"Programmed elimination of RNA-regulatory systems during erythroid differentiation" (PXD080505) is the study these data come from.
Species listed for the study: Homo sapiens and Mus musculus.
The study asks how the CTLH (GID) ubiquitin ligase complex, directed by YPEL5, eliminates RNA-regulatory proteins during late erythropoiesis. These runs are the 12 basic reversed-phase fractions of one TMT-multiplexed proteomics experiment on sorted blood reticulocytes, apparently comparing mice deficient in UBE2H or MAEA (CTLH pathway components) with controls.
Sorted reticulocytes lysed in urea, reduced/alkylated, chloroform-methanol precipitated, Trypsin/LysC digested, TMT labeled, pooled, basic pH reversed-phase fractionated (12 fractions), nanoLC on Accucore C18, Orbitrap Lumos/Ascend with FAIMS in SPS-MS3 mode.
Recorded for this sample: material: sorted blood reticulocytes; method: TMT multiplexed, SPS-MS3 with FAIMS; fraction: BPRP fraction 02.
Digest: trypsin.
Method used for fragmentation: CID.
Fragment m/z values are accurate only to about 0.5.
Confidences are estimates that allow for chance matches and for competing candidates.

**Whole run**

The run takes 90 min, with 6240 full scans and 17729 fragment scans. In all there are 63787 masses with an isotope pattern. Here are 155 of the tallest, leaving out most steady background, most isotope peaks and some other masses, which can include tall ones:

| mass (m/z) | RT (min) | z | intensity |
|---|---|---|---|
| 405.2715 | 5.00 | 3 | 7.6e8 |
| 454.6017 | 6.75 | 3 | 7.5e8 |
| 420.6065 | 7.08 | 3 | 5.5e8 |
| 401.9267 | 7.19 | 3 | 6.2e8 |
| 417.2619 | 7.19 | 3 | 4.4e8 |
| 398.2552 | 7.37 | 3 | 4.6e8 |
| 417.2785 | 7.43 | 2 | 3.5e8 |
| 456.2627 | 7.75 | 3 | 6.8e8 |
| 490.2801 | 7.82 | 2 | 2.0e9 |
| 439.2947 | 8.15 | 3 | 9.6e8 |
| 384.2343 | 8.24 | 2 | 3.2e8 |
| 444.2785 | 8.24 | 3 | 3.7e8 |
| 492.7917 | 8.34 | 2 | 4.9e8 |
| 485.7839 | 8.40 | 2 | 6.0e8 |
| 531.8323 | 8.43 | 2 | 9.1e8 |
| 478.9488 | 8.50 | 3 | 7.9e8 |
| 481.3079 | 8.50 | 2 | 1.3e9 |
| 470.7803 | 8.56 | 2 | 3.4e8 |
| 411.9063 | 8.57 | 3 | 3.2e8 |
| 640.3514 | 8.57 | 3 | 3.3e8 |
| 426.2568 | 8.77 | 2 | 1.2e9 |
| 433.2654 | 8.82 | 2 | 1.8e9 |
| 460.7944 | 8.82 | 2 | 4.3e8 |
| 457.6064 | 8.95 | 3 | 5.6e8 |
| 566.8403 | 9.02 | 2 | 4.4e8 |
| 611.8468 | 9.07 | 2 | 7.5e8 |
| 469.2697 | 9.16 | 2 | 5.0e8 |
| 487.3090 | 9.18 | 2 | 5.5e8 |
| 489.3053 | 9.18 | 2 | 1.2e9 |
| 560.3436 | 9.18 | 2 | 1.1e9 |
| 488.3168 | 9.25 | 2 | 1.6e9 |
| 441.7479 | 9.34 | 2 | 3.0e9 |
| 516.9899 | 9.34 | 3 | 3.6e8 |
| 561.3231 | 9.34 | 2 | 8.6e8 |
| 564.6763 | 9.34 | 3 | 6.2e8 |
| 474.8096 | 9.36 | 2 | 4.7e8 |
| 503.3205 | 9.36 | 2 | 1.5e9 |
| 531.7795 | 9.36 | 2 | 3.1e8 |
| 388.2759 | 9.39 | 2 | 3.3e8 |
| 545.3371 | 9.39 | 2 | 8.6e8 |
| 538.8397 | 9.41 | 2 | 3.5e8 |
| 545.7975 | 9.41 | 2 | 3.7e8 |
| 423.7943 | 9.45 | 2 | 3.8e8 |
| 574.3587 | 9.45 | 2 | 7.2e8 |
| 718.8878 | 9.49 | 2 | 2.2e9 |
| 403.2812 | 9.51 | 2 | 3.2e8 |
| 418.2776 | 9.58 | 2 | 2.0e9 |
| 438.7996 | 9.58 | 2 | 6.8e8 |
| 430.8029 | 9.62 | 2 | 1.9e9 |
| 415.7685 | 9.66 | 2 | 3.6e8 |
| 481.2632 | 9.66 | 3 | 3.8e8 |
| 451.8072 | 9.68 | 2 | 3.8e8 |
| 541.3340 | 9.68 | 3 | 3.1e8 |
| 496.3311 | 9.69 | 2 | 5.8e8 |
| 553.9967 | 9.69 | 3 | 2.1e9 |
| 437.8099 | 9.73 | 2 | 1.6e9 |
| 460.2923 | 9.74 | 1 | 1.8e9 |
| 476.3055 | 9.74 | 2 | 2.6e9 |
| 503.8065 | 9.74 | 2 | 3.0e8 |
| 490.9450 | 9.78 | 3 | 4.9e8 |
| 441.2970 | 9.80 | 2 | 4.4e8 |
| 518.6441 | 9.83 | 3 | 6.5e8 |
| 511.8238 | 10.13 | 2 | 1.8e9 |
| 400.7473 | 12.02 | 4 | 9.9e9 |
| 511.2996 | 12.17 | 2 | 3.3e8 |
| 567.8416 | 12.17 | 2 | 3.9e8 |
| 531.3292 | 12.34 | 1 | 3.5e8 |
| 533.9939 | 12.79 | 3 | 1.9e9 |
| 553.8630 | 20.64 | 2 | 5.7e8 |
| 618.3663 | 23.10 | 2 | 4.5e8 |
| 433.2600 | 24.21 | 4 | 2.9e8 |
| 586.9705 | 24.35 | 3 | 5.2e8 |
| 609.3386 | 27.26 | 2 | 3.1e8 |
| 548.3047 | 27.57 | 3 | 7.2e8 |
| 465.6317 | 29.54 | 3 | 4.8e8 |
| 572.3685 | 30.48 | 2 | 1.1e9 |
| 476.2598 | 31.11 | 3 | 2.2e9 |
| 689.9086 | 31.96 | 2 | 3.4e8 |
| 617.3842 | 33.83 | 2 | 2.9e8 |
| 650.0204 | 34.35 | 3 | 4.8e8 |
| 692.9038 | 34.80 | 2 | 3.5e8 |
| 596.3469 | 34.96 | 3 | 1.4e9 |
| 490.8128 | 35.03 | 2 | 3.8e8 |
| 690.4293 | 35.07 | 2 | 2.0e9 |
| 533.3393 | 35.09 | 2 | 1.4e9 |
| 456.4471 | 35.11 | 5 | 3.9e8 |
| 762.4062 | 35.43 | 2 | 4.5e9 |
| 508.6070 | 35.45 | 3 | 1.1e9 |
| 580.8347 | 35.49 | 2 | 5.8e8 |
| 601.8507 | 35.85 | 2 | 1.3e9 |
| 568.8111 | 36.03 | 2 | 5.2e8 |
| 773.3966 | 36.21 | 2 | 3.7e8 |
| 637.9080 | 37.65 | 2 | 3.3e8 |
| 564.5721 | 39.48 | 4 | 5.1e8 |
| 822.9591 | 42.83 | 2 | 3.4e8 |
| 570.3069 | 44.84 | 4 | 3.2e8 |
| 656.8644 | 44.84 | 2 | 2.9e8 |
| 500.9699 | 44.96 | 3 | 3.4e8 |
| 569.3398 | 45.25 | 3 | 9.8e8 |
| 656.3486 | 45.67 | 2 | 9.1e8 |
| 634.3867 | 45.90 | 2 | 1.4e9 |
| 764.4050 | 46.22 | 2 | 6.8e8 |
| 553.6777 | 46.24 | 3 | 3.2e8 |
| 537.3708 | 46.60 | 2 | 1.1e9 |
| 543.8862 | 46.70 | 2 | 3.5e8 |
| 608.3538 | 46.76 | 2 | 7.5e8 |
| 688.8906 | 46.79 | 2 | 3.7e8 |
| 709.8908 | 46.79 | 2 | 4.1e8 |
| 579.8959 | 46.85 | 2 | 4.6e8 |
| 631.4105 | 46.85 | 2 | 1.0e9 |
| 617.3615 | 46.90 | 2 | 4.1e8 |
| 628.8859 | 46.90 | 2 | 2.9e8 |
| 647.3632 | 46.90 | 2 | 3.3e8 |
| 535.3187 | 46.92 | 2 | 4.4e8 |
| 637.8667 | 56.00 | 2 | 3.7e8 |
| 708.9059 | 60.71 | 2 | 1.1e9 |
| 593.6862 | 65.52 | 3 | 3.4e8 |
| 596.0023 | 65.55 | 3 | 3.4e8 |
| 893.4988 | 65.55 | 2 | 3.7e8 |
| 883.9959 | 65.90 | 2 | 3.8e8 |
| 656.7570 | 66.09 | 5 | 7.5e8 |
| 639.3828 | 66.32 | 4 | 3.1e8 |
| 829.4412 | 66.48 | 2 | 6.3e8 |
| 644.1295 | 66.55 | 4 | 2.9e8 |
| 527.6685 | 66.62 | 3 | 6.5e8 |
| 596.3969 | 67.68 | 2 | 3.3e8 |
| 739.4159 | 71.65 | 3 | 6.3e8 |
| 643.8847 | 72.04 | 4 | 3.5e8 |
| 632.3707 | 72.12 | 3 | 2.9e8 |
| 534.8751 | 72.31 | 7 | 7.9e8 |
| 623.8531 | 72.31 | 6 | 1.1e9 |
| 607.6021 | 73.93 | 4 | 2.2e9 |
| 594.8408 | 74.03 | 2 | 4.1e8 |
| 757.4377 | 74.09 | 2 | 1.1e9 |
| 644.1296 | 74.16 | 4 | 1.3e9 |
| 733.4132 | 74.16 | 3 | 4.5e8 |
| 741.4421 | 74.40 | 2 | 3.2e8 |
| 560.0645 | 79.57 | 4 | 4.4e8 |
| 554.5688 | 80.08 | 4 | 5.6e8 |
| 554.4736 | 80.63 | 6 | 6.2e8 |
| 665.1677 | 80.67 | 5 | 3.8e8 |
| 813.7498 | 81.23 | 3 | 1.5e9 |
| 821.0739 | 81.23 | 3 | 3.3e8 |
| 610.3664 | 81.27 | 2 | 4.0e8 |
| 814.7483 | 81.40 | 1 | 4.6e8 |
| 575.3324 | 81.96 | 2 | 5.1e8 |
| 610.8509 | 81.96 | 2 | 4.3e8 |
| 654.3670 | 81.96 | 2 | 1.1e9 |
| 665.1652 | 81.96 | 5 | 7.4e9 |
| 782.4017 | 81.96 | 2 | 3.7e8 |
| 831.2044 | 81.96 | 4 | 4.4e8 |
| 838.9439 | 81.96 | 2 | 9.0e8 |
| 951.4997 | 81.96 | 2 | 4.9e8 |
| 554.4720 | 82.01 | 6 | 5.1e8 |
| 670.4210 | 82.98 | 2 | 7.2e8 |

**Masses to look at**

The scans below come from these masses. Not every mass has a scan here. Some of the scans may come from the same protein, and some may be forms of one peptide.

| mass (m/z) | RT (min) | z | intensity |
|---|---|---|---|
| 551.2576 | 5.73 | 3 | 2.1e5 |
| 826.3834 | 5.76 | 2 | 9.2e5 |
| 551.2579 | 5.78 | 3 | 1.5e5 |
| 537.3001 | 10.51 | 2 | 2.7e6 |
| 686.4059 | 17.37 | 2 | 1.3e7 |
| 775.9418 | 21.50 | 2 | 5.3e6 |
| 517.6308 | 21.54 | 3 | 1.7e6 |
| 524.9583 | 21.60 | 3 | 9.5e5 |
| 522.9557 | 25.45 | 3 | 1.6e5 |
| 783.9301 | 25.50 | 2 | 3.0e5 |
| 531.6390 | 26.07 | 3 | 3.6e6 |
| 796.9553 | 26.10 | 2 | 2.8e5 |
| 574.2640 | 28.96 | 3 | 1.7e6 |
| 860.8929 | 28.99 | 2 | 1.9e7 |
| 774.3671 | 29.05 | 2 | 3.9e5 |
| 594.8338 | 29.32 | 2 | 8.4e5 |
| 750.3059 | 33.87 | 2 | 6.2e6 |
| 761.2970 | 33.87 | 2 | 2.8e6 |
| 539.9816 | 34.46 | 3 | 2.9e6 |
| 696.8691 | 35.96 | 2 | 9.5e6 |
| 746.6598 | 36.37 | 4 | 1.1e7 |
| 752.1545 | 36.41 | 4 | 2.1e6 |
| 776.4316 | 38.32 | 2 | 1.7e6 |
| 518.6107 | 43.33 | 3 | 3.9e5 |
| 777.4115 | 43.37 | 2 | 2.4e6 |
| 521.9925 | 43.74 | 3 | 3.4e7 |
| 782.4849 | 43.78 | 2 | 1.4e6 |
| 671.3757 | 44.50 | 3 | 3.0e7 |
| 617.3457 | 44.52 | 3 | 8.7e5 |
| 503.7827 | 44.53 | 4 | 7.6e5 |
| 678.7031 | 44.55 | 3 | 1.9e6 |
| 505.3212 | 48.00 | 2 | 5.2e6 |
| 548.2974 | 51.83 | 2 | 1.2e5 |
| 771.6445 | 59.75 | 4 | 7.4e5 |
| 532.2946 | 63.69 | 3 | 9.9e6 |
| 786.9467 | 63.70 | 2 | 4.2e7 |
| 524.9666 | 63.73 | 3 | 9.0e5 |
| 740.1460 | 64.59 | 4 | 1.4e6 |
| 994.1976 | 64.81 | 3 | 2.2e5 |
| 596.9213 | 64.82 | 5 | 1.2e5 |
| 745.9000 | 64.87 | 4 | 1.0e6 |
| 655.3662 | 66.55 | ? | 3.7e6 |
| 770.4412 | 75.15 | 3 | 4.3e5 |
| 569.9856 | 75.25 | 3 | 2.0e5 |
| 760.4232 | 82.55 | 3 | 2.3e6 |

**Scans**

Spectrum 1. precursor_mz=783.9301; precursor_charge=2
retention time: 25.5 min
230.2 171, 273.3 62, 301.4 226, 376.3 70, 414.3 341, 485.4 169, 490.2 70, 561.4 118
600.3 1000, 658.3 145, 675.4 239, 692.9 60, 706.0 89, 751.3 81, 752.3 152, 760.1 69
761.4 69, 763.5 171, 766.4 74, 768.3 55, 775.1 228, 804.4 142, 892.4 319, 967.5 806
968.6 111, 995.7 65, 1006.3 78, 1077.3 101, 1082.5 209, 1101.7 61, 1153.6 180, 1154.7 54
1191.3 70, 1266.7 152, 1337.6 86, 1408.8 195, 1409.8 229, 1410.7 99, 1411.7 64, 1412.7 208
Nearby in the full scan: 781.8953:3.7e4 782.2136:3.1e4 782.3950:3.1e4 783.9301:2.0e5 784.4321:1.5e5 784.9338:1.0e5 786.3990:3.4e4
Rank 1: (+229.16)-ALADYENANK(+229.16) [high]
Assignments: 376.3: y(1), 490.2: y(2), 561.4: y(3), 675.4: y(4), 804.4: y(5), 967.5: y(6), 1082.5: y(7), 1153.6: y(8), 1266.7: y(9), 301.4: b(1), 414.3: b(2), 485.4: b(3), 600.3: b(4), 763.5: b(5), 892.4: b(6), 1006.3: b(7), 1077.3: b(8), 658.3: y(4)-NH3, 273.3: a(1), 775.1: parent-H2O 2+, 968.6: y(6) isotope, 1154.7: y(8) isotope

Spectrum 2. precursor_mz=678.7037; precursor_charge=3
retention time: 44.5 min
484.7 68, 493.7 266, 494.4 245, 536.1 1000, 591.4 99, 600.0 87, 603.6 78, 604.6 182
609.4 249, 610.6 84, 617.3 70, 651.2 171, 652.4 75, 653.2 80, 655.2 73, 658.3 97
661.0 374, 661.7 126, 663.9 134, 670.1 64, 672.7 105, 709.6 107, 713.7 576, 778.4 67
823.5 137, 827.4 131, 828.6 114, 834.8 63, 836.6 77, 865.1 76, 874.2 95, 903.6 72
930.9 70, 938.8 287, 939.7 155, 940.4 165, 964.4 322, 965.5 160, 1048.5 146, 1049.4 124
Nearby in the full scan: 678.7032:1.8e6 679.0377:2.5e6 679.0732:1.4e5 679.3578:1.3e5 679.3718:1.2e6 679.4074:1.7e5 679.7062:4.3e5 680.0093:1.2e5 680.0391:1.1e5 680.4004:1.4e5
Rank 1: (+229.16)-HLEINPDHPIVETLR + a sodium ion in place of a proton (+21.982 Da) (site open) [fairly high]
Assignments: 617.3: y(5), 827.4: y(7), 964.4: y(8), 600.0: y(10) 2+, 713.7: y(12) 2+, 609.4: b(3), 836.6: b(5), 536.1: b(7) 2+, 604.6: b(8) 2+, 653.2: b(9) 2+, 709.6: b(10) 2+, 823.5: b(12) 2+, 874.2: b(13) 2+, 672.7: parent-H2O 3+, 610.6: b(3) isotope, 965.5: y(8) isotope

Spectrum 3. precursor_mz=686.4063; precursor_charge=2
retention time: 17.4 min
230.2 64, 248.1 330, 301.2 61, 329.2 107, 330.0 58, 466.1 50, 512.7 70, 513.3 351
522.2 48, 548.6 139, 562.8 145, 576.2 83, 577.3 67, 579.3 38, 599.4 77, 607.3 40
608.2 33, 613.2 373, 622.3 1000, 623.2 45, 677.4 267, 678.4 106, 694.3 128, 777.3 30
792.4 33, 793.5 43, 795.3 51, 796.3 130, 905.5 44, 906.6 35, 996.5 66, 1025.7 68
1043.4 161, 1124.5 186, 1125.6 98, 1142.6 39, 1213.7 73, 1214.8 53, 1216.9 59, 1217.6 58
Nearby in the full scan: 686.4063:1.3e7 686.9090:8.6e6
Rank 1: (+229.16)-VFTTNFGK(+229.16) [medium]
Assignments: 694.3: y(4), 795.3: y(5), 1043.4: y(7), 522.2: y(7) 2+, 329.2: b(1), 577.3: b(3), 792.4: b(5), 996.5: b(7), 777.3: y(5)-H2O, 513.3: y(7)-H2O 2+, 301.2: a(1), 677.4: parent-H2O 2+

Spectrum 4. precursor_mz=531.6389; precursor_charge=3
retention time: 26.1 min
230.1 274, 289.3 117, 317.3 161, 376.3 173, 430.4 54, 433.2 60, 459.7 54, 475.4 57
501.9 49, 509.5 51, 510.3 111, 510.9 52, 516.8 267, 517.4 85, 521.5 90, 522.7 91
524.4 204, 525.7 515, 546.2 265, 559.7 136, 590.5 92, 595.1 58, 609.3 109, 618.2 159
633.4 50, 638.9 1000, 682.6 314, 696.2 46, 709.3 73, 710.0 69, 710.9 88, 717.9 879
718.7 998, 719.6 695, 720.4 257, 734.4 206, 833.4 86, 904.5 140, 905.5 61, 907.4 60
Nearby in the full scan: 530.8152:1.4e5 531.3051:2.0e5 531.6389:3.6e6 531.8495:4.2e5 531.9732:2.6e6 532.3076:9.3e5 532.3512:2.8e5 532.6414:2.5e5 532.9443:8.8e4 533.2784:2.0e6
Rank 1: (+229.16)-SPPGQVTEAVK(+229.16) with a sodium ion in place of a proton (+21.982 Da); the site is not settled [fairly high]
Assignments: 376.3: y(1), 475.4: y(2), 546.2: y(3), 590.5: y(9) 2+, 638.9: y(10) 2+, 317.3: b(1), 524.4: b(8) 2+, 559.7: b(9) 2+, 609.3: b(10) 2+, 289.3: a(1), 525.7: parent-H2O 3+

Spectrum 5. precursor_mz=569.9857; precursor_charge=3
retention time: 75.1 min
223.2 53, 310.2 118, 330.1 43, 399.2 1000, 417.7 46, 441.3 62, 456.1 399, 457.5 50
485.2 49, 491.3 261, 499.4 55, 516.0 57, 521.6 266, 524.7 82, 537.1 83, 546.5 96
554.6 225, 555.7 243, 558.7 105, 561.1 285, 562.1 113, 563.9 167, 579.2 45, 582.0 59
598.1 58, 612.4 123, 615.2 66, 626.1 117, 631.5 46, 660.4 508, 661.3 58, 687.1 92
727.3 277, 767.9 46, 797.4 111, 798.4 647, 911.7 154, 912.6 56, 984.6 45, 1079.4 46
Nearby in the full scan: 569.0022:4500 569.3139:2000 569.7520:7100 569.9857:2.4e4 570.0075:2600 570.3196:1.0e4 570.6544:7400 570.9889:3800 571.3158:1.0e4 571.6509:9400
Rank 1: (+229.16)-SLMVHIAEIYFR [fairly high]
Assignments: 485.2: y(3), 727.3: y(5), 798.4: y(6), 911.7: y(7), 524.7: y(8) 2+, 660.4: b(4), 797.4: b(5), 399.2: b(5) 2+, 491.3: b(7) 2+, 555.7: b(8) 2+, 612.4: b(9) 2+, 456.1: b(6) 2+ or y(7) 2+, 563.9: parent-H2O 3+, 661.3: b(4) isotope, 912.6: y(7) isotope

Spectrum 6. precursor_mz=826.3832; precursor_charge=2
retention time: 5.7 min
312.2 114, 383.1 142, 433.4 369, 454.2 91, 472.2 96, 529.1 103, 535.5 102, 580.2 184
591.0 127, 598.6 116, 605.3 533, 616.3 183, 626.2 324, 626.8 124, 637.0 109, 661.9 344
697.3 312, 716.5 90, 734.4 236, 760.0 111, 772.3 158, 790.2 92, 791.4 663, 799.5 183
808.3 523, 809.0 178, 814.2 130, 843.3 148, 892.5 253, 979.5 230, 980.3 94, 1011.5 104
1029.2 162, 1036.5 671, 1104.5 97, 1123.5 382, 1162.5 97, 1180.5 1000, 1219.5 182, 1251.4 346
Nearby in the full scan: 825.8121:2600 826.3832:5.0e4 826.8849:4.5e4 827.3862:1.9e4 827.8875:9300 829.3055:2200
Rank 1: EEAAAGSGSTGEGDGK(+229.16) [high]
Assignments: 433.4: y(2), 605.3: y(4), 734.4: y(5), 791.4: y(6), 892.5: y(7), 979.5: y(8), 1036.5: y(9), 1123.5: y(10), 1180.5: y(11), 591.0: y(11) 2+, 1251.4: y(12), 626.2: y(12) 2+, 661.9: y(13) 2+, 697.3: y(14) 2+, 472.2: b(5), 529.1: b(6), 616.3: b(7), 1104.5: b(13), 1219.5: b(14), 716.5: y(5)-H2O, 1162.5: y(11)-H2O, 312.2: b(3)-H2O, 383.1: b(4)-H2O, 454.2: b(5)-H2O, 843.3: b(10)-H2O, 980.3: y(8) isotope

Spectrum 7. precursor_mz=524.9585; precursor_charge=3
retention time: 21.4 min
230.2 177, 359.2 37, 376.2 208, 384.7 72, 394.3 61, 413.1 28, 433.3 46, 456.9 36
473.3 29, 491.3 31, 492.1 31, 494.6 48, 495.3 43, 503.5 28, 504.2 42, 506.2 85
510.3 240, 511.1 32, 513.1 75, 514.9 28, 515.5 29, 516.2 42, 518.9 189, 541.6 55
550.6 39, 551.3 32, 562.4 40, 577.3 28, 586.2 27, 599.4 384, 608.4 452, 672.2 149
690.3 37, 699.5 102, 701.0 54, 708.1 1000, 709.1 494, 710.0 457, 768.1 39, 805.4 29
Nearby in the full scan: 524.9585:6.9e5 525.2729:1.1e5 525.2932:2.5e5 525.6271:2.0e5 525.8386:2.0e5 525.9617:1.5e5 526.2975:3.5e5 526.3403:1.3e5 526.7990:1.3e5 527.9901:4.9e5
Rank 1: not identified

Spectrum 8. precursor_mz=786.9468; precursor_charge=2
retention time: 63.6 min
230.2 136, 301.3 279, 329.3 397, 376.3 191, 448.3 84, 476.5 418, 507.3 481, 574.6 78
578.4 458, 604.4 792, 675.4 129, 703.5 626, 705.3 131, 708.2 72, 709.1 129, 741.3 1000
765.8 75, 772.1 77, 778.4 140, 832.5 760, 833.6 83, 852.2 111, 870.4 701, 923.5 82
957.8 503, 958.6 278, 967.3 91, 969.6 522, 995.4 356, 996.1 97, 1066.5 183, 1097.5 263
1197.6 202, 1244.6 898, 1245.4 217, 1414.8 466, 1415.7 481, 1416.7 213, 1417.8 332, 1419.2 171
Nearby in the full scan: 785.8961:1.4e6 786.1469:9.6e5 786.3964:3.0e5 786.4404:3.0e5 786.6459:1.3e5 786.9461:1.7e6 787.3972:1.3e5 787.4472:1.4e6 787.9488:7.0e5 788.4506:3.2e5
Rank 1: (+229.16)-VFQVEYAMK(+229.16) [high]
Assignments: 376.3: y(1), 507.3: y(2), 578.4: y(3), 741.3: y(4), 870.4: y(5), 969.6: y(6), 1097.5: y(7), 1244.6: y(8), 329.3: b(1), 476.5: b(2), 604.4: b(3), 703.5: b(4), 832.5: b(5), 995.4: b(6), 1066.5: b(7), 1197.6: b(8), 301.3: a(1), 448.3: a(2), 675.4: a(4), 833.6: b(5) isotope, 1245.4: y(8) isotope

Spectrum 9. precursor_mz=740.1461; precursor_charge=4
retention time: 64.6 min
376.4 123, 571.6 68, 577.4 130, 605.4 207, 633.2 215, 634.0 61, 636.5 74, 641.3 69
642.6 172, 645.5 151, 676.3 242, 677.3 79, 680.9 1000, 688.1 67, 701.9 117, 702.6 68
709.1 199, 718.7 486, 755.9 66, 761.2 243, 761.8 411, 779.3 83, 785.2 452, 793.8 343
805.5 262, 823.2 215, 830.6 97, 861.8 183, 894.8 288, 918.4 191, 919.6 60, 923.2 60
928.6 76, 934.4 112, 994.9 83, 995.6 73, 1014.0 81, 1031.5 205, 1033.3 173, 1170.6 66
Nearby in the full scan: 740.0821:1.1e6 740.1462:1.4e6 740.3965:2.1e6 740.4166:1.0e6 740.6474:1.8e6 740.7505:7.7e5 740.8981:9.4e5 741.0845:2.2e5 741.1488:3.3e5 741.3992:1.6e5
Rank 1: (+229.16)-APEK(+229.16)EEFLAWQHDLEANDK(+229.16) [high]
Assignments: 376.4: y(1), 605.4: y(3), 676.3: y(4), 805.5: y(5), 918.4: y(6), 1033.3: y(7), 1170.6: y(8), 645.5: b(7) 2+, 701.9: b(8) 2+, 830.6: b(10) 2+, 894.8: b(11) 2+, 642.6: b(12) 3+, 680.9: b(13) 3+, 718.7: b(14) 3+, 761.8: b(15) 3+, 785.2: b(16) 3+, 823.2: b(17) 3+, 861.8: b(18) 3+, 995.6: b(5)-H2O, 677.3: y(4) isotope

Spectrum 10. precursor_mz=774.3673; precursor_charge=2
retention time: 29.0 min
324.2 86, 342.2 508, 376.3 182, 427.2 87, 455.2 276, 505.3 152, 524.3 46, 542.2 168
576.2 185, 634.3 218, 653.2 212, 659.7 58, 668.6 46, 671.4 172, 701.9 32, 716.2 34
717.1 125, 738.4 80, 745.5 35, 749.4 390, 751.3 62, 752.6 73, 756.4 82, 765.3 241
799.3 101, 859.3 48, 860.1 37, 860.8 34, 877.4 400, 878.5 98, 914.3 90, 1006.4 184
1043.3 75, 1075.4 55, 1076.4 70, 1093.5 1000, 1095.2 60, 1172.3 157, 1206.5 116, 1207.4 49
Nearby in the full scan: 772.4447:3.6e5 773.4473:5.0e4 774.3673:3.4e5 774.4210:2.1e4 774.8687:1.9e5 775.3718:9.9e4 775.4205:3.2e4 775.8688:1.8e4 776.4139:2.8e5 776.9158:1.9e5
Rank 1: DPEISEQDEEK(+229.16) [high]
Assignments: 376.3: y(1), 505.3: y(2), 634.3: y(3), 749.4: y(4), 877.4: y(5), 1006.4: y(6), 1093.5: y(7), 1206.5: y(8), 668.6: y(9) 2+, 717.1: y(10) 2+, 342.2: b(3), 455.2: b(4), 542.2: b(5), 671.4: b(6), 799.3: b(7), 914.3: b(8), 1043.3: b(9), 1172.3: b(10), 859.3: y(5)-H2O, 1075.4: y(7)-H2O, 1076.4: y(7)-NH3, 324.2: b(3)-H2O, 524.3: b(5)-H2O, 653.2: b(6)-H2O, 427.2: a(4), 765.3: parent-H2O 2+, 878.5: y(5) isotope, 1207.4: y(8) isotope

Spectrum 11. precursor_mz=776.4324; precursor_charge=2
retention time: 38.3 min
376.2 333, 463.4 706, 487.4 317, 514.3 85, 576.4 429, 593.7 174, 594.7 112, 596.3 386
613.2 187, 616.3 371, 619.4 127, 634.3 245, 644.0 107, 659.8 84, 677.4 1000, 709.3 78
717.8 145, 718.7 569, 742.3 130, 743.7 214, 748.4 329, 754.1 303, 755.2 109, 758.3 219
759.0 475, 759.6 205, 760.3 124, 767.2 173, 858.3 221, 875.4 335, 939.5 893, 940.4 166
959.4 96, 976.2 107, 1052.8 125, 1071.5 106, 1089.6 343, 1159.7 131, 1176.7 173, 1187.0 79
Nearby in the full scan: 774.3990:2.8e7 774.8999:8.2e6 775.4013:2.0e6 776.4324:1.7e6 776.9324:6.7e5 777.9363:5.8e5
Rank 1: VDNGNIYVTLSK(+229.16) [high]
Assignments: 376.2: y(1), 463.4: y(2), 576.4: y(3), 677.4: y(4), 939.5: y(6), 1052.8: y(7), 613.2: b(6), 875.4: b(8), 976.2: b(9), 1089.6: b(10), 1176.7: b(11), 758.3: b(7)-H2O, 858.3: b(8)-NH3, 959.4: b(9)-NH3, 1071.5: b(10)-H2O, 1159.7: b(11)-NH3, 940.4: y(6) isotope

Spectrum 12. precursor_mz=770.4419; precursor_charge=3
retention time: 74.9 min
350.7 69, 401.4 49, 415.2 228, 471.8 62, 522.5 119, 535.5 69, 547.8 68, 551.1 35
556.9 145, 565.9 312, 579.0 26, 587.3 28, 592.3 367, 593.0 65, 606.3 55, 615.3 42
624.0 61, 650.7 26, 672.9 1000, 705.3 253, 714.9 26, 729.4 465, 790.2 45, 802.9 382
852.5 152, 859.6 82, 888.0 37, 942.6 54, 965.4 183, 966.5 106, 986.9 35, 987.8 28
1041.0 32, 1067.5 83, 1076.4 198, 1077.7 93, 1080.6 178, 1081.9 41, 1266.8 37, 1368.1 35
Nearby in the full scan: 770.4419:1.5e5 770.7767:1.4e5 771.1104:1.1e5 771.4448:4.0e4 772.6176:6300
Rank 1: (+229.16)-K(+229.16)IEITSVDLFLGSESGR [high]
Assignments: 535.5: y(5), 592.3: y(6), 705.3: y(7), 852.5: y(8), 965.4: y(9), 1080.6: y(10), 1266.8: y(12), 587.3: b(1), 415.2: b(3) 2+, 942.6: b(4), 471.8: b(4) 2+, 522.5: b(5) 2+, 565.9: b(6) 2+, 672.9: b(8) 2+, 729.4: b(9) 2+, 802.9: b(10) 2+, 859.6: b(11) 2+, 888.0: b(12) 2+, 556.9: b(6)-H2O 2+, 966.5: y(9) isotope

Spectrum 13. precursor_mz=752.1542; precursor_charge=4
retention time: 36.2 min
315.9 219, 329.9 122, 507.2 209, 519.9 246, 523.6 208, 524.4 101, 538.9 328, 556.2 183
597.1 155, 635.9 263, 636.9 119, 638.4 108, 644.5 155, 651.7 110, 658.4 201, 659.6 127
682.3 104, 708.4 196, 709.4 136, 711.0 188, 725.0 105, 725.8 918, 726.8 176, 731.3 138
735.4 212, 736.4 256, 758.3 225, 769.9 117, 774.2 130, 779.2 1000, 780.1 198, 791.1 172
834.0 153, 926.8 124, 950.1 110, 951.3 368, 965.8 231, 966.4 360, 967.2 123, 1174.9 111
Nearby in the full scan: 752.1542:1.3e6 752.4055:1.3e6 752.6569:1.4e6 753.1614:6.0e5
Rank 1: no confident match

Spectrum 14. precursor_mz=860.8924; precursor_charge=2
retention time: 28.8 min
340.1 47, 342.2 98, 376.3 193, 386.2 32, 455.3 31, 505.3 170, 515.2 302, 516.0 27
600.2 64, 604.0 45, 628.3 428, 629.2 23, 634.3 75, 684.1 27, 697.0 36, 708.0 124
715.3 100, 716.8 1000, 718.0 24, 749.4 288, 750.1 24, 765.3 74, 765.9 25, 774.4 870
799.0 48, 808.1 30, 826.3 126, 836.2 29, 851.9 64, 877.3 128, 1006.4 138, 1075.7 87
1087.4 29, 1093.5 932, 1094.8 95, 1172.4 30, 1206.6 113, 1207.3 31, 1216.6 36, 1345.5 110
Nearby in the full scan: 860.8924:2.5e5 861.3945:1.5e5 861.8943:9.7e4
Against scan 10, this peptide measures about 173.05 Da heavier. The peaks in common include scan 10's y(2), y(3), y(4), y(5), y(6), y(7), y(8) and y(10) 2+. Shifted by that mass: that scan's b(3) to 515.2 (b(4) here), b(4) to 628.3 (b(5) here), b(5) to 715.3 (b(6) here), b(8) to 1087.4 (b(9) here), b(9) to 1216.6 (b(10) here).
Rank 1: (+42.01)-MDPEISEQDEEK(+229.16) [high]
Assignments: 376.3: y(1), 505.3: y(2), 634.3: y(3), 749.4: y(4), 877.3: y(5), 1006.4: y(6), 1093.5: y(7), 1206.6: y(8), 604.0: y(8) 2+, 716.8: y(10) 2+, 774.4: y(11) 2+, 386.2: b(3), 515.2: b(4), 628.3: b(5), 715.3: b(6), 1087.4: b(9), 1216.6: b(10), 1345.5: b(11), 708.0: y(10)-H2O 2+, 826.3: b(7)-H2O, 600.2: a(5), 851.9: parent-H2O 2+, 516.0: b(4) isotope, 629.2: b(5) isotope

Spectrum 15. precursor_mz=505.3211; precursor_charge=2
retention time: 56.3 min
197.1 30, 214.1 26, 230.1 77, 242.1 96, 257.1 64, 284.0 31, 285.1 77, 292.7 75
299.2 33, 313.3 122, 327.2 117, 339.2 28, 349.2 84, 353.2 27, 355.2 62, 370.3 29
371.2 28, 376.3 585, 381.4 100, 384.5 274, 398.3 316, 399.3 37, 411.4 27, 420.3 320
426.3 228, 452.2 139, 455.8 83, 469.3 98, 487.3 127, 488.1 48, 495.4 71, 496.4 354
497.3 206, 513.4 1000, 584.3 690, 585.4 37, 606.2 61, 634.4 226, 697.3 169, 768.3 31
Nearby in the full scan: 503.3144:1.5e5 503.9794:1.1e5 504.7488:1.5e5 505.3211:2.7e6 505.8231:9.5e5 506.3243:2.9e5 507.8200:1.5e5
Rank 1: QIAAIHK(+229.16) [fairly high]
Assignments: 376.3: y(1), 513.4: y(2), 697.3: y(4), 349.2: y(4) 2+, 242.1: b(2), 313.3: b(3), 634.4: b(6), 495.4: y(2)-H2O, 214.1: a(2), 285.1: a(3), 469.3: a(5), 496.4: parent-H2O 2+

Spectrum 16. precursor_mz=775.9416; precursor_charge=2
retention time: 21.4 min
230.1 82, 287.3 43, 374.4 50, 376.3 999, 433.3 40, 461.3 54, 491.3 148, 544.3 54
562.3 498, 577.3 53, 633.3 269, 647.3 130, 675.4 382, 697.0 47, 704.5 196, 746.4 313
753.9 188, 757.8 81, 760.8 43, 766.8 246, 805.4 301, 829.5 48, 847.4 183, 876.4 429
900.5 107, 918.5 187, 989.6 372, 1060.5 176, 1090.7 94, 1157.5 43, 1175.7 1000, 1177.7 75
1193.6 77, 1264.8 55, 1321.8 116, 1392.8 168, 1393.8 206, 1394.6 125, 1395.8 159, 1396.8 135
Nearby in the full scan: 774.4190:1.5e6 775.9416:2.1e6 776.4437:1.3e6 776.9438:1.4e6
Rank 1: (+229.16)-GSSTIATAAADK(+229.16) [high]
Assignments: 376.3: y(1), 491.3: y(2), 633.3: y(4), 704.5: y(5), 805.4: y(6), 876.4: y(7), 989.6: y(8), 1090.7: y(9), 1177.7: y(10), 1264.8: y(11), 287.3: b(1), 374.4: b(2), 461.3: b(3), 675.4: b(5), 746.4: b(6), 847.4: b(7), 918.5: b(8), 1060.5: b(10), 1175.7: b(11), 829.5: b(7)-H2O, 900.5: b(8)-H2O, 1157.5: b(11)-H2O, 433.3: a(3), 647.3: a(5), 562.3: y(3) or b(4), 766.8: parent-H2O 2+

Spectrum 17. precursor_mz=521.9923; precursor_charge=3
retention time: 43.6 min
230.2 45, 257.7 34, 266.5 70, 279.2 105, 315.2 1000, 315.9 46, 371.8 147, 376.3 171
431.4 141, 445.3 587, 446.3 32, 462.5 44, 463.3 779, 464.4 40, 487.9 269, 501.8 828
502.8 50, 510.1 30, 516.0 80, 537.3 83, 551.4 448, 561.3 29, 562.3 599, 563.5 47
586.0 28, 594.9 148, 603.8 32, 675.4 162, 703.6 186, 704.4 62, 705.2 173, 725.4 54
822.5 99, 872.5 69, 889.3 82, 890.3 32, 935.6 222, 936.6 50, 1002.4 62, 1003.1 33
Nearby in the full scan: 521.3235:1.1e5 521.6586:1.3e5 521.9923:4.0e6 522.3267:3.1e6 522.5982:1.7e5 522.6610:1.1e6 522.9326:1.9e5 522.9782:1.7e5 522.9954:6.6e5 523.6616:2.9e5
Rank 1: (+229.16)-RQDLFIVSK(+229.16) [high]
Assignments: 376.3: y(1), 463.3: y(2), 562.3: y(3), 675.4: y(4), 822.5: y(5), 935.6: y(6), 257.7: b(2) 2+, 315.2: b(3) 2+, 371.8: b(4) 2+, 445.3: b(5) 2+, 501.8: b(6) 2+, 551.4: b(7) 2+, 594.9: b(8) 2+, 725.4: b(4)-NH3, 872.5: b(5)-NH3, 586.0: b(8)-H2O 2+, 516.0: parent-H2O 3+, 464.4: y(2) isotope, 563.5: y(3) isotope, 936.6: y(6) isotope

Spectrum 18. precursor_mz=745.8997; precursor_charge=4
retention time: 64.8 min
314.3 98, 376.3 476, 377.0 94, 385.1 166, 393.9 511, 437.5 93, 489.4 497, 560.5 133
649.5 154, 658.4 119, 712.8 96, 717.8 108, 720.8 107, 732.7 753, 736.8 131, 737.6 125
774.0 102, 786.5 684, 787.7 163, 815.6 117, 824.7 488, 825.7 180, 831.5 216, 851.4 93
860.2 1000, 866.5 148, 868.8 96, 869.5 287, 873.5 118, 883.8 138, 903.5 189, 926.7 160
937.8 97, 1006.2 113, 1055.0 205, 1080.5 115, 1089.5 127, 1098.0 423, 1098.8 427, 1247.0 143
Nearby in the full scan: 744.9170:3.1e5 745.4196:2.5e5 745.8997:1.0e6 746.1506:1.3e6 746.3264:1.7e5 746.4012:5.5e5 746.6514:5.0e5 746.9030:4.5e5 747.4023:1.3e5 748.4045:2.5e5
Rank 1: NAQAPLSLTESHLATLASSSQSPEAIK(+229.16) [fairly high]
Assignments: 376.3: y(1), 489.4: y(2), 560.5: y(3), 786.5: y(5), 393.9: y(5) 2+, 873.5: y(6), 437.5: y(6) 2+, 314.3: b(3), 385.1: b(4), 717.8: b(14) 2+, 824.7: b(16) 2+, 860.2: b(17) 2+, 903.5: b(18) 2+, 1055.0: b(21) 2+, 1098.0: b(22) 2+, 1247.0: b(25) 2+, 815.6: b(16)-H2O 2+, 866.5: y(15) 2+ or y(23) 3+, 1089.5: b(22)-NH3 2+ or b(22)-H2O 2+

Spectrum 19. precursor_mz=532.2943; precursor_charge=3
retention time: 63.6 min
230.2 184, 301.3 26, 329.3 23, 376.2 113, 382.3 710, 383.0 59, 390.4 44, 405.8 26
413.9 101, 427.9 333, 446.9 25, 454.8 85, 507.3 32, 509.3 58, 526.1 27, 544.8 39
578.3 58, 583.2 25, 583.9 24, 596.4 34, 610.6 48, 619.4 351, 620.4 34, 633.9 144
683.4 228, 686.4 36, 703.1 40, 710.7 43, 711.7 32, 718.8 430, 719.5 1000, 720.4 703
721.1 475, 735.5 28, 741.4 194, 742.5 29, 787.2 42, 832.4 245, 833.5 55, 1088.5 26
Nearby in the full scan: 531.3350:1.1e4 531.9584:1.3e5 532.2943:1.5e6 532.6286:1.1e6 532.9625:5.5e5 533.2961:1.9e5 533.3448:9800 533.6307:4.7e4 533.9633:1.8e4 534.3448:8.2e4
Rank 1: (+229.16)-VFQVEYAMK(+229.16), carrying a sodium ion in place of a proton (+21.982 Da) at an undetermined site [low]
Assignments: 376.2: y(1), 507.3: y(2), 578.3: y(3), 741.4: y(4), 446.9: y(5) 2+, 633.9: y(8) 2+, 329.3: b(1), 427.9: b(5) 2+, 509.3: b(6) 2+, 1088.5: b(7), 544.8: b(7) 2+, 686.4: b(4)-NH3, 301.3: a(1), 742.5: y(4) isotope

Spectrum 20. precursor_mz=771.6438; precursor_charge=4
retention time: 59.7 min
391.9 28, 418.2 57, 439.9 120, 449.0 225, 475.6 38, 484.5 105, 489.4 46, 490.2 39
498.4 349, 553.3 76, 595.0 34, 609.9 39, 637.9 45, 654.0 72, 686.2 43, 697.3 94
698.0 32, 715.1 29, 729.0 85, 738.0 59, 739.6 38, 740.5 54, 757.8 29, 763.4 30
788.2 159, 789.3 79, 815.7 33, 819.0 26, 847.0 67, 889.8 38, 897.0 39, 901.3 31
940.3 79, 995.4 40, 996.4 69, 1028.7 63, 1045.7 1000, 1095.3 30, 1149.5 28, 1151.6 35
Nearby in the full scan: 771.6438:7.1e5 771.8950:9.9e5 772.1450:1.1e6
Rank 1: no peptide assigned

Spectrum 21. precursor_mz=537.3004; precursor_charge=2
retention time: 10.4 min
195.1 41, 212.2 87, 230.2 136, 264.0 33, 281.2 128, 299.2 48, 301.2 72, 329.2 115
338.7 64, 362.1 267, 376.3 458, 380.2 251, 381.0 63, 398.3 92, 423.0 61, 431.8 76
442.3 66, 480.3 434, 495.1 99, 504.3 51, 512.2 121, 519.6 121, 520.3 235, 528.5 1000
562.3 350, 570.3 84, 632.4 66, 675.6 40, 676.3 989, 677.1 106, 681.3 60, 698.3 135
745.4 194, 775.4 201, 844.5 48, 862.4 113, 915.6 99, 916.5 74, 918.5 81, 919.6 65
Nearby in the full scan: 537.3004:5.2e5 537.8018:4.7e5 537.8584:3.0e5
Rank 1: NPSVNWK(+229.16) [high]
Assignments: 376.3: y(1), 562.3: y(2), 676.3: y(3), 775.4: y(4), 862.4: y(5), 431.8: y(5) 2+, 480.3: y(6) 2+, 212.2: b(2), 299.2: b(3), 398.3: b(4), 512.2: b(5), 698.3: b(6), 844.5: y(5)-H2O, 195.1: b(2)-NH3, 281.2: b(3)-H2O, 380.2: b(4)-H2O, 495.1: b(5)-NH3, 681.3: b(6)-NH3, 528.5: parent-H2O 2+

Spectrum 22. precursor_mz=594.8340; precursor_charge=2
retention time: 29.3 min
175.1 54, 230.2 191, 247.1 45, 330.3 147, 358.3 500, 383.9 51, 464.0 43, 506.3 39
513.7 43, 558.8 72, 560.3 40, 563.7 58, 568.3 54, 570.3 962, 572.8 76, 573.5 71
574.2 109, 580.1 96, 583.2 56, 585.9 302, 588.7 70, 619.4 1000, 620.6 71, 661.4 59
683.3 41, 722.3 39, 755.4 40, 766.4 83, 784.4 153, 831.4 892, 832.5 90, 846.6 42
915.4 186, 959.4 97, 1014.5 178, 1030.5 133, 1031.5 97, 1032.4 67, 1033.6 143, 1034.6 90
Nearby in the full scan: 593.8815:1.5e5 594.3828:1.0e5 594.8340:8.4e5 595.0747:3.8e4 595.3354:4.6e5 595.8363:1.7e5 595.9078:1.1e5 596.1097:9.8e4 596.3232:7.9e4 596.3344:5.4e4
Rank 1: (+229.16)-QPDLTMVR [high]
Assignments: 175.1: y(1), 506.3: y(4), 619.4: y(5), 831.4: y(7), 358.3: b(1), 570.3: b(3), 683.3: b(4), 784.4: b(5), 915.4: b(6), 1014.5: b(7), 766.4: b(5)-H2O, 330.3: a(1), 585.9: parent-H2O 2+, 620.6: y(5) isotope, 832.5: y(7) isotope

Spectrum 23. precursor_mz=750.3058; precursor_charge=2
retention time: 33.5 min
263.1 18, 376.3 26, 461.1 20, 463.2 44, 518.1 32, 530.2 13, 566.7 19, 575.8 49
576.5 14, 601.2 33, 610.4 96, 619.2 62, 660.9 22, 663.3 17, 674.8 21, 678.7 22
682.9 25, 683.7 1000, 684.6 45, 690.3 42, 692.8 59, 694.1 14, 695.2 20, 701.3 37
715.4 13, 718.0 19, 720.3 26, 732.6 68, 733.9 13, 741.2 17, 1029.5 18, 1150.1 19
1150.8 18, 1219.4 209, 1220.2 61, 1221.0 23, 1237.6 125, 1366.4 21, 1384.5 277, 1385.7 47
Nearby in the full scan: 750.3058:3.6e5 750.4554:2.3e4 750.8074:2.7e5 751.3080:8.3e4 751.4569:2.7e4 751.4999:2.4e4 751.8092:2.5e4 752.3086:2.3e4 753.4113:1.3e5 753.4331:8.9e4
Rank 1: (+229.16)-EMAEDDDDSFP [high]
Assignments: 263.1: y(2), 690.3: b(4), 1237.6: b(9), 1384.5: b(10), 1219.4: b(9)-H2O, 1366.4: b(10)-H2O, 1385.7: b(10) isotope

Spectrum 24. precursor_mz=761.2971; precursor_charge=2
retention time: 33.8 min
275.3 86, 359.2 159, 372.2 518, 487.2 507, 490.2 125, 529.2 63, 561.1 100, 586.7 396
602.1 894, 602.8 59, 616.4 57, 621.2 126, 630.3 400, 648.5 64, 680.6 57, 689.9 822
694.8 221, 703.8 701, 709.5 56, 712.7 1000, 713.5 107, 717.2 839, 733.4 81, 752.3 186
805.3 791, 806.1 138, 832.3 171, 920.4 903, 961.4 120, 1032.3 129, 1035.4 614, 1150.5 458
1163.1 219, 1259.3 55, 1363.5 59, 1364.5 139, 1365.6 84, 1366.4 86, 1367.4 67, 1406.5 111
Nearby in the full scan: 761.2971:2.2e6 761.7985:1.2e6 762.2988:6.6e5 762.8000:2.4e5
Rank 1: unidentified

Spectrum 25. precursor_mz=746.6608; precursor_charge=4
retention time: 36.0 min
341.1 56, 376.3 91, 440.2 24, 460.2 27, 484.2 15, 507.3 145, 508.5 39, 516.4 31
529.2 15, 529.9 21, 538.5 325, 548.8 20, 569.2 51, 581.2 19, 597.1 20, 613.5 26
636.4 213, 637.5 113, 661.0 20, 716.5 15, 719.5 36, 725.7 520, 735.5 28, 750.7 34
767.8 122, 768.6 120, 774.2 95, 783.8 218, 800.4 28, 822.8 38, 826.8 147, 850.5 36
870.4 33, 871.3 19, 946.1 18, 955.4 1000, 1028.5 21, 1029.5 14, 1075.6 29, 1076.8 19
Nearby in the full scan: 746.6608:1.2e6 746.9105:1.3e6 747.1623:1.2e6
Rank 1: (+229.16)-AK(+229.16)PPPGGEQEPPPPAPQDVEMK(+229.16) [high]
Assignments: 376.3: y(1), 507.3: y(2), 636.4: y(3), 735.5: y(4), 850.5: y(5), 1075.6: y(7), 538.5: y(7) 2+, 719.5: y(11) 2+, 767.8: y(12) 2+, 661.0: b(9) 2+, 725.7: b(10) 2+, 774.2: b(11) 2+, 955.4: b(15) 2+, 508.5: y(2) isotope, 637.5: y(3) isotope

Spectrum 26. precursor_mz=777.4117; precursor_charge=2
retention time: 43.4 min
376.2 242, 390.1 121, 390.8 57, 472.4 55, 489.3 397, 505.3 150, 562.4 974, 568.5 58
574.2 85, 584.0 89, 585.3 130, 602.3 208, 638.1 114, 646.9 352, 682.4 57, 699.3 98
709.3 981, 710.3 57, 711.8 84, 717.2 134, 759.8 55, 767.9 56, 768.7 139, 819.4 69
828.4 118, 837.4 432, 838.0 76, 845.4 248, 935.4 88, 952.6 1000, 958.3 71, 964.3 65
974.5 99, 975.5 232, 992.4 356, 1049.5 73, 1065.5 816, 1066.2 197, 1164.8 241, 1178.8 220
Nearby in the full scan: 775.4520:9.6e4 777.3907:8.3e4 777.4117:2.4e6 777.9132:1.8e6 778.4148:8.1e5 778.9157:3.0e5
Rank 1: FNQVLDQFGEK(+229.16) [high]
Assignments: 376.2: y(1), 505.3: y(2), 562.4: y(3), 709.3: y(4), 837.4: y(5), 952.6: y(6), 1065.5: y(7), 1164.8: y(8), 646.9: y(9) 2+, 390.1: b(3), 489.3: b(4), 602.3: b(5), 717.2: b(6), 845.4: b(7), 992.4: b(8), 1049.5: b(9), 819.4: y(5)-H2O, 935.4: y(6)-NH3, 585.3: b(5)-NH3, 699.3: b(6)-H2O, 828.4: b(7)-NH3, 974.5: b(8)-H2O, 975.5: b(8)-NH3, 710.3: y(4) isotope

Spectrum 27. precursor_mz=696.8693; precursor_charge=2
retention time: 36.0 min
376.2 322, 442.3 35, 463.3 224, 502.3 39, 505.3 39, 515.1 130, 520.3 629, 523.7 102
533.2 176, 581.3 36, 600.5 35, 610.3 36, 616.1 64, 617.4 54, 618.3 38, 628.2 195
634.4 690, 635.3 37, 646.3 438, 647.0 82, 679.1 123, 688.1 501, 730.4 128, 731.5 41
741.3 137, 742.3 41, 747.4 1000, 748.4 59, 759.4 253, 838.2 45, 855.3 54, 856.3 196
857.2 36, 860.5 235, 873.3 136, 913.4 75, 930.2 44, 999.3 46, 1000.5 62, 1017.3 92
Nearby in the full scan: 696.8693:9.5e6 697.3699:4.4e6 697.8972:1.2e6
Rank 1: SGSDWILNGSK(+229.16) [high]
Assignments: 376.2: y(1), 463.3: y(2), 520.3: y(3), 634.4: y(4), 747.4: y(5), 860.5: y(6), 523.7: y(7) 2+, 581.3: y(8) 2+, 533.2: b(5), 646.3: b(6), 759.4: b(7), 873.3: b(8), 1017.3: b(10), 502.3: y(3)-H2O, 617.4: y(4)-NH3, 730.4: y(5)-NH3, 628.2: b(6)-H2O, 741.3: b(7)-H2O, 855.3: b(8)-H2O, 856.3: b(8)-NH3, 913.4: b(9)-NH3, 1000.5: b(10)-NH3, 688.1: parent-H2O 2+, 635.3: y(4) isotope, 731.5: y(5)-NH3 isotope, 742.3: b(7)-H2O isotope, 748.4: y(5) isotope, 857.2: b(8)-NH3 isotope

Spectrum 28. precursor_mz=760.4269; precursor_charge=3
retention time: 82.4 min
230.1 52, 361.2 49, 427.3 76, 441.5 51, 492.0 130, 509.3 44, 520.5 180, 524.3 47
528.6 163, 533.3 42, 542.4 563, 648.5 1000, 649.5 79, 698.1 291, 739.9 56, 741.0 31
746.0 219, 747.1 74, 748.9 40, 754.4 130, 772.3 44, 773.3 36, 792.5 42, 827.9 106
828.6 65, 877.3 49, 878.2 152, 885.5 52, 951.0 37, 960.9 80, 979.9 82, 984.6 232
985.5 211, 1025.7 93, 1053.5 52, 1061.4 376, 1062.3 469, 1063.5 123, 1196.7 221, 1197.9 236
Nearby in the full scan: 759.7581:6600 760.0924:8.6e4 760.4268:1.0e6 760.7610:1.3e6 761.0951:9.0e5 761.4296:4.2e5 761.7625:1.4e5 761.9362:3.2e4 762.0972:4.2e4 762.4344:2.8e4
Rank 1: (+229.16)-MYK(+229.16)TTPDVIFVFGFR [high]
Assignments: 772.3: y(6), 885.5: y(7), 984.6: y(8), 1196.7: y(10), 524.3: b(2), 441.5: b(3) 2+, 492.0: b(4) 2+, 542.4: b(5) 2+, 648.5: b(7) 2+, 698.1: b(8) 2+, 827.9: b(10) 2+, 979.9: b(13) 2+, 509.3: y(4)-NH3, 754.4: b(9) 2+ or y(6)-H2O

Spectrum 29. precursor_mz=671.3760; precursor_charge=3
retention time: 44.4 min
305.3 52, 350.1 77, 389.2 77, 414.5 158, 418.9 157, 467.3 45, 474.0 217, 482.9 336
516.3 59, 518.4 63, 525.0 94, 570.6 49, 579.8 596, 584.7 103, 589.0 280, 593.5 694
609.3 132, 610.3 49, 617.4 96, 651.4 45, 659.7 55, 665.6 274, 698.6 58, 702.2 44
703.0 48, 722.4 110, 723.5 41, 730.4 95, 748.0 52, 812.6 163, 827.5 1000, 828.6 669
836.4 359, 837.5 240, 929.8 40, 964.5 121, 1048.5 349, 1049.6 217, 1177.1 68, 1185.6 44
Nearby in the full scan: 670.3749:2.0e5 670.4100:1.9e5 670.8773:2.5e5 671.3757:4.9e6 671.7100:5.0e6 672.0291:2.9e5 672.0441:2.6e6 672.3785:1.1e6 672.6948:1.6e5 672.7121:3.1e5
Compared with scan 2, this peptide measures about 21.98 Da lighter. Recurring here: that scan's b(3), b(5), y(5), y(7) and y(8). Shifted by that mass, divided by the ion's charge: that scan's b(7) 2+ to 525.0, b(8) 2+ to 593.5, b(10) 2+ to 698.6, b(12) 2+ to 812.6, y(10) 2+ to 589.0.
Rank 1: (+229.16)-HLEINPDHPIVETLR [high]
Assignments: 389.2: y(3), 518.4: y(4), 617.4: y(5), 730.4: y(6), 827.5: y(7), 414.5: y(7) 2+, 964.5: y(8), 482.9: y(8) 2+, 589.0: y(10) 2+, 609.3: b(3), 305.3: b(3) 2+, 722.4: b(4), 836.4: b(5), 418.9: b(5) 2+, 467.3: b(6) 2+, 1048.5: b(7), 525.0: b(7) 2+, 1185.6: b(8), 593.5: b(8) 2+, 698.6: b(10) 2+, 748.0: b(11) 2+, 812.6: b(12) 2+, 474.0: y(8)-H2O 2+, 579.8: y(10)-H2O 2+, 584.7: b(8)-NH3 2+ or b(8)-H2O 2+, 665.6: parent-H2O 3+, 610.3: b(3) isotope, 723.5: b(4) isotope, 828.6: y(7) isotope, 837.5: b(5) isotope, 1049.6: b(7) isotope

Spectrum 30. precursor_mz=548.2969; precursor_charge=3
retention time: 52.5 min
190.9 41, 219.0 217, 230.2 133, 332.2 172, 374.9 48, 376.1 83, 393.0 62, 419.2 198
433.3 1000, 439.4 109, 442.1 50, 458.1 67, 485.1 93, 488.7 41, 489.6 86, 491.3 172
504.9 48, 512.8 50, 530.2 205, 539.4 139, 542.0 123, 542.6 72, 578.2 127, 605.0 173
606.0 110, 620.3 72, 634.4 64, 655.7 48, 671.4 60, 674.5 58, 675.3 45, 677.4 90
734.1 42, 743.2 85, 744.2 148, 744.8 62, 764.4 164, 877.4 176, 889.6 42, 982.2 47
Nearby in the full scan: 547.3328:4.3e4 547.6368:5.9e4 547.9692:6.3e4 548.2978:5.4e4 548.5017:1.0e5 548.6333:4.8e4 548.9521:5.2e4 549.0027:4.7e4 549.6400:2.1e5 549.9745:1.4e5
Rank 1: unassigned

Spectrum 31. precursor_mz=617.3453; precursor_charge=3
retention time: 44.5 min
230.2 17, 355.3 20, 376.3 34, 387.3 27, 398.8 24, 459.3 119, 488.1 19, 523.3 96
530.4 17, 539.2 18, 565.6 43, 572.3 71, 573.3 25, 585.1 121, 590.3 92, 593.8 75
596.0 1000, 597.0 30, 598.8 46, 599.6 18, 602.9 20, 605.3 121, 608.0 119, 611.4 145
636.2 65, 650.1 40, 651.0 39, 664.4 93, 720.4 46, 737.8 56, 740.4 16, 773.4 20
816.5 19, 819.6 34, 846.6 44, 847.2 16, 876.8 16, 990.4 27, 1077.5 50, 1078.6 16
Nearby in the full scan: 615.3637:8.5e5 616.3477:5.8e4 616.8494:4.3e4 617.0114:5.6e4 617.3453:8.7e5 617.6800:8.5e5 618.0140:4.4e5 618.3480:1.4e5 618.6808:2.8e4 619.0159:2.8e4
Rank 1: (+229.16)-FLTEVGNSHIM(+15.99)K(+229.16) [high]
Assignments: 376.3: y(1), 523.3: y(2), 636.2: y(3), 773.4: y(4), 387.3: y(4) 2+, 720.4: b(4), 819.6: b(5), 990.4: b(7), 1077.5: b(8), 608.0: b(9) 2+, 664.4: b(10) 2+, 598.8: b(9)-H2O 2+, 611.4: parent-H2O 3+, 1078.6: b(8) isotope

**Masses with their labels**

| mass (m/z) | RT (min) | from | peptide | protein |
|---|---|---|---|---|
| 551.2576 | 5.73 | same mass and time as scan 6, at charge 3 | EEAAAGSGSTGEGDGK(+229.16) | Psmd3 |
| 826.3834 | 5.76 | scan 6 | EEAAAGSGSTGEGDGK(+229.16) | Psmd3 |
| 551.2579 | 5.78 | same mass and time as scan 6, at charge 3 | EEAAAGSGSTGEGDGK(+229.16) | Psmd3 |
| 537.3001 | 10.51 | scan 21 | NPSVNWK(+229.16) | Cse1l |
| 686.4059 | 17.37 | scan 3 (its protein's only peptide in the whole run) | (+229.16)-VFTTNFGK(+229.16) (uncertain) | ALPK1, if the peptide is right (rests on one peptide) |
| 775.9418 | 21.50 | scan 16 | (+229.16)-GSSTIATAAADK(+229.16) | Cse1l |
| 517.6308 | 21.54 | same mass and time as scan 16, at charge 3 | (+229.16)-GSSTIATAAADK(+229.16) | Cse1l |
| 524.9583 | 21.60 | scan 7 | not assigned | - |
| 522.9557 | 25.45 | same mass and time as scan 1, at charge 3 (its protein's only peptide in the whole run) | (+229.16)-ALADYENANK(+229.16) | Snx32 (rests on one peptide) |
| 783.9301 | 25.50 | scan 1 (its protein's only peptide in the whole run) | (+229.16)-ALADYENANK(+229.16) | Snx32 (rests on one peptide) |
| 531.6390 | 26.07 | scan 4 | (+229.16)-SPPGQVTEAVK(+229.16) with a sodium ion in place of a proton (+21.982 Da); the site is not settled | Akr1b1 |
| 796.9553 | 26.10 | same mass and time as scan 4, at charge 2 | (+229.16)-SPPGQVTEAVK(+229.16), carrying a sodium ion in place of a proton (+21.982 Da) at an undetermined site | Akr1b1 |
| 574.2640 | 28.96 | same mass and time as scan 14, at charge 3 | (+42.01)-MDPEISEQDEEK(+229.16) | Rfesd |
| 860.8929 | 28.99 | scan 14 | (+42.01)-MDPEISEQDEEK(+229.16) | Rfesd |
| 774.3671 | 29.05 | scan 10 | DPEISEQDEEK(+229.16) | Rfesd |
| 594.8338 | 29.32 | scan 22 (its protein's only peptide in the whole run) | (+229.16)-QPDLTMVR | Gan (rests on one peptide) |
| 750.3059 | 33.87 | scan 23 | (+229.16)-EMAEDDDDSFP | Psmd3 |
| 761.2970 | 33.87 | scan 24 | not assigned | - |
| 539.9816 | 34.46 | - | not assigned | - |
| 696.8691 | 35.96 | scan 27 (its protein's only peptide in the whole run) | SGSDWILNGSK(+229.16) | Acadl (rests on one peptide) |
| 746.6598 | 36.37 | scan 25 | (+229.16)-AK(+229.16)PPPGGEQEPPPPAPQDVEMK(+229.16) | Psmd3 |
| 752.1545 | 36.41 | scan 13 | not assigned | - |
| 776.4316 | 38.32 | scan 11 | VDNGNIYVTLSK(+229.16) | Rfesd |
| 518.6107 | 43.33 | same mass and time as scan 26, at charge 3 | FNQVLDQFGEK(+229.16) | Psmd3 |
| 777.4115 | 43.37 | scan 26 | FNQVLDQFGEK(+229.16) | Psmd3 |
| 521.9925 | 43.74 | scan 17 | (+229.16)-RQDLFIVSK(+229.16) | Akr1b1 |
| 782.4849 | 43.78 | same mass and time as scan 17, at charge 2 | (+229.16)-RQDLFIVSK(+229.16) | Akr1b1 |
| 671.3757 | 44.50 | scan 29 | (+229.16)-HLEINPDHPIVETLR | Hsp90ab1 |
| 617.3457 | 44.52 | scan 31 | (+229.16)-FLTEVGNSHIM(+15.99)K(+229.16) | Birc6 |
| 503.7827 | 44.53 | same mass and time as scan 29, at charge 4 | (+229.16)-HLEINPDHPIVETLR | Hsp90ab1 |
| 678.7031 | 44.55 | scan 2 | (+229.16)-HLEINPDHPIVETLR, carrying a sodium ion in place of a proton (+21.982 Da) at an undetermined site | Hsp90ab1 |
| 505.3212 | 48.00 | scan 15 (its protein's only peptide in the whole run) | QIAAIHK(+229.16) | Smc3 (rests on one peptide) |
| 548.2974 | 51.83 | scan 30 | not assigned | - |
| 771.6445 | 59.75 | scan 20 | not assigned | - |
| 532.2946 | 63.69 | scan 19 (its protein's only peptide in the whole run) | (+229.16)-VFQVEYAMK(+229.16) + a sodium ion in place of a proton (+21.982 Da) (site open) (only a guess) | Psma3, if the peptide is right (rests on one peptide) |
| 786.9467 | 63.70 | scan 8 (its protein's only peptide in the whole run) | (+229.16)-VFQVEYAMK(+229.16) | Psma3 (rests on one peptide) |
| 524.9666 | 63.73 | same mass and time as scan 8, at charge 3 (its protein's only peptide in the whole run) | (+229.16)-VFQVEYAMK(+229.16) | Psma3 (rests on one peptide) |
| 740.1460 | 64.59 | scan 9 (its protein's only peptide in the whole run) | (+229.16)-APEK(+229.16)EEFLAWQHDLEANDK(+229.16) | Prkab1 (rests on one peptide) |
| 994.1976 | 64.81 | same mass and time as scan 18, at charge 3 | NAQAPLSLTESHLATLASSSQSPEAIK(+229.16) | Birc6 |
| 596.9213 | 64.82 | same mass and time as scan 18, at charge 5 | NAQAPLSLTESHLATLASSSQSPEAIK(+229.16) | Birc6 |
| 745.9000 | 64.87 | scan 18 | NAQAPLSLTESHLATLASSSQSPEAIK(+229.16) | Birc6 |
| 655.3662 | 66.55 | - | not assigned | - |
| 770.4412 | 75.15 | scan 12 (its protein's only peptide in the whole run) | (+229.16)-K(+229.16)IEITSVDLFLGSESGR | Trappc11 (rests on one peptide) |
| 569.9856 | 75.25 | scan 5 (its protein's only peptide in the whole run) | (+229.16)-SLMVHIAEIYFR | Ncapg2 (rests on one peptide) |
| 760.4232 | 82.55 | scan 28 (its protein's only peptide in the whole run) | (+229.16)-MYK(+229.16)TTPDVIFVFGFR | Rps24 (rests on one peptide) |

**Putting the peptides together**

- Scans 4 and 17: 2 peptides of Aldo-keto reductase family 1 member B1 (Akr1b1, P45376). These scans cover residues 23-33 and 70-78 of its 316 residues.
- Scans 6, 23, 25 and 26: 4 peptides of 26S proteasome non-ATPase regulatory subunit 3 (Psmd3, P14685). These scans cover residues 15-52, 371-381 and 520-530 of its 530 residues.
- Scans 10, 11 and 14: 3 peptides of Rieske domain-containing protein (Rfesd, Q8K2P6). These scans cover residues 1-12 and 124-135 of its 157 residues.
- Scans 16 and 21: 2 peptides of Exportin-2 (Cse1l, Q9ERK4). These scans cover residues 419-425 and 715-726 of its 971 residues.
- Scans 18 and 31: 2 peptides of Dual E2 ubiquitin-conjugating enzyme/E3 ubiquitin-protein ligase BIRC6 (Birc6, O88738). These scans cover residues 3621-3647 and 3712-3723 of its 4882 residues.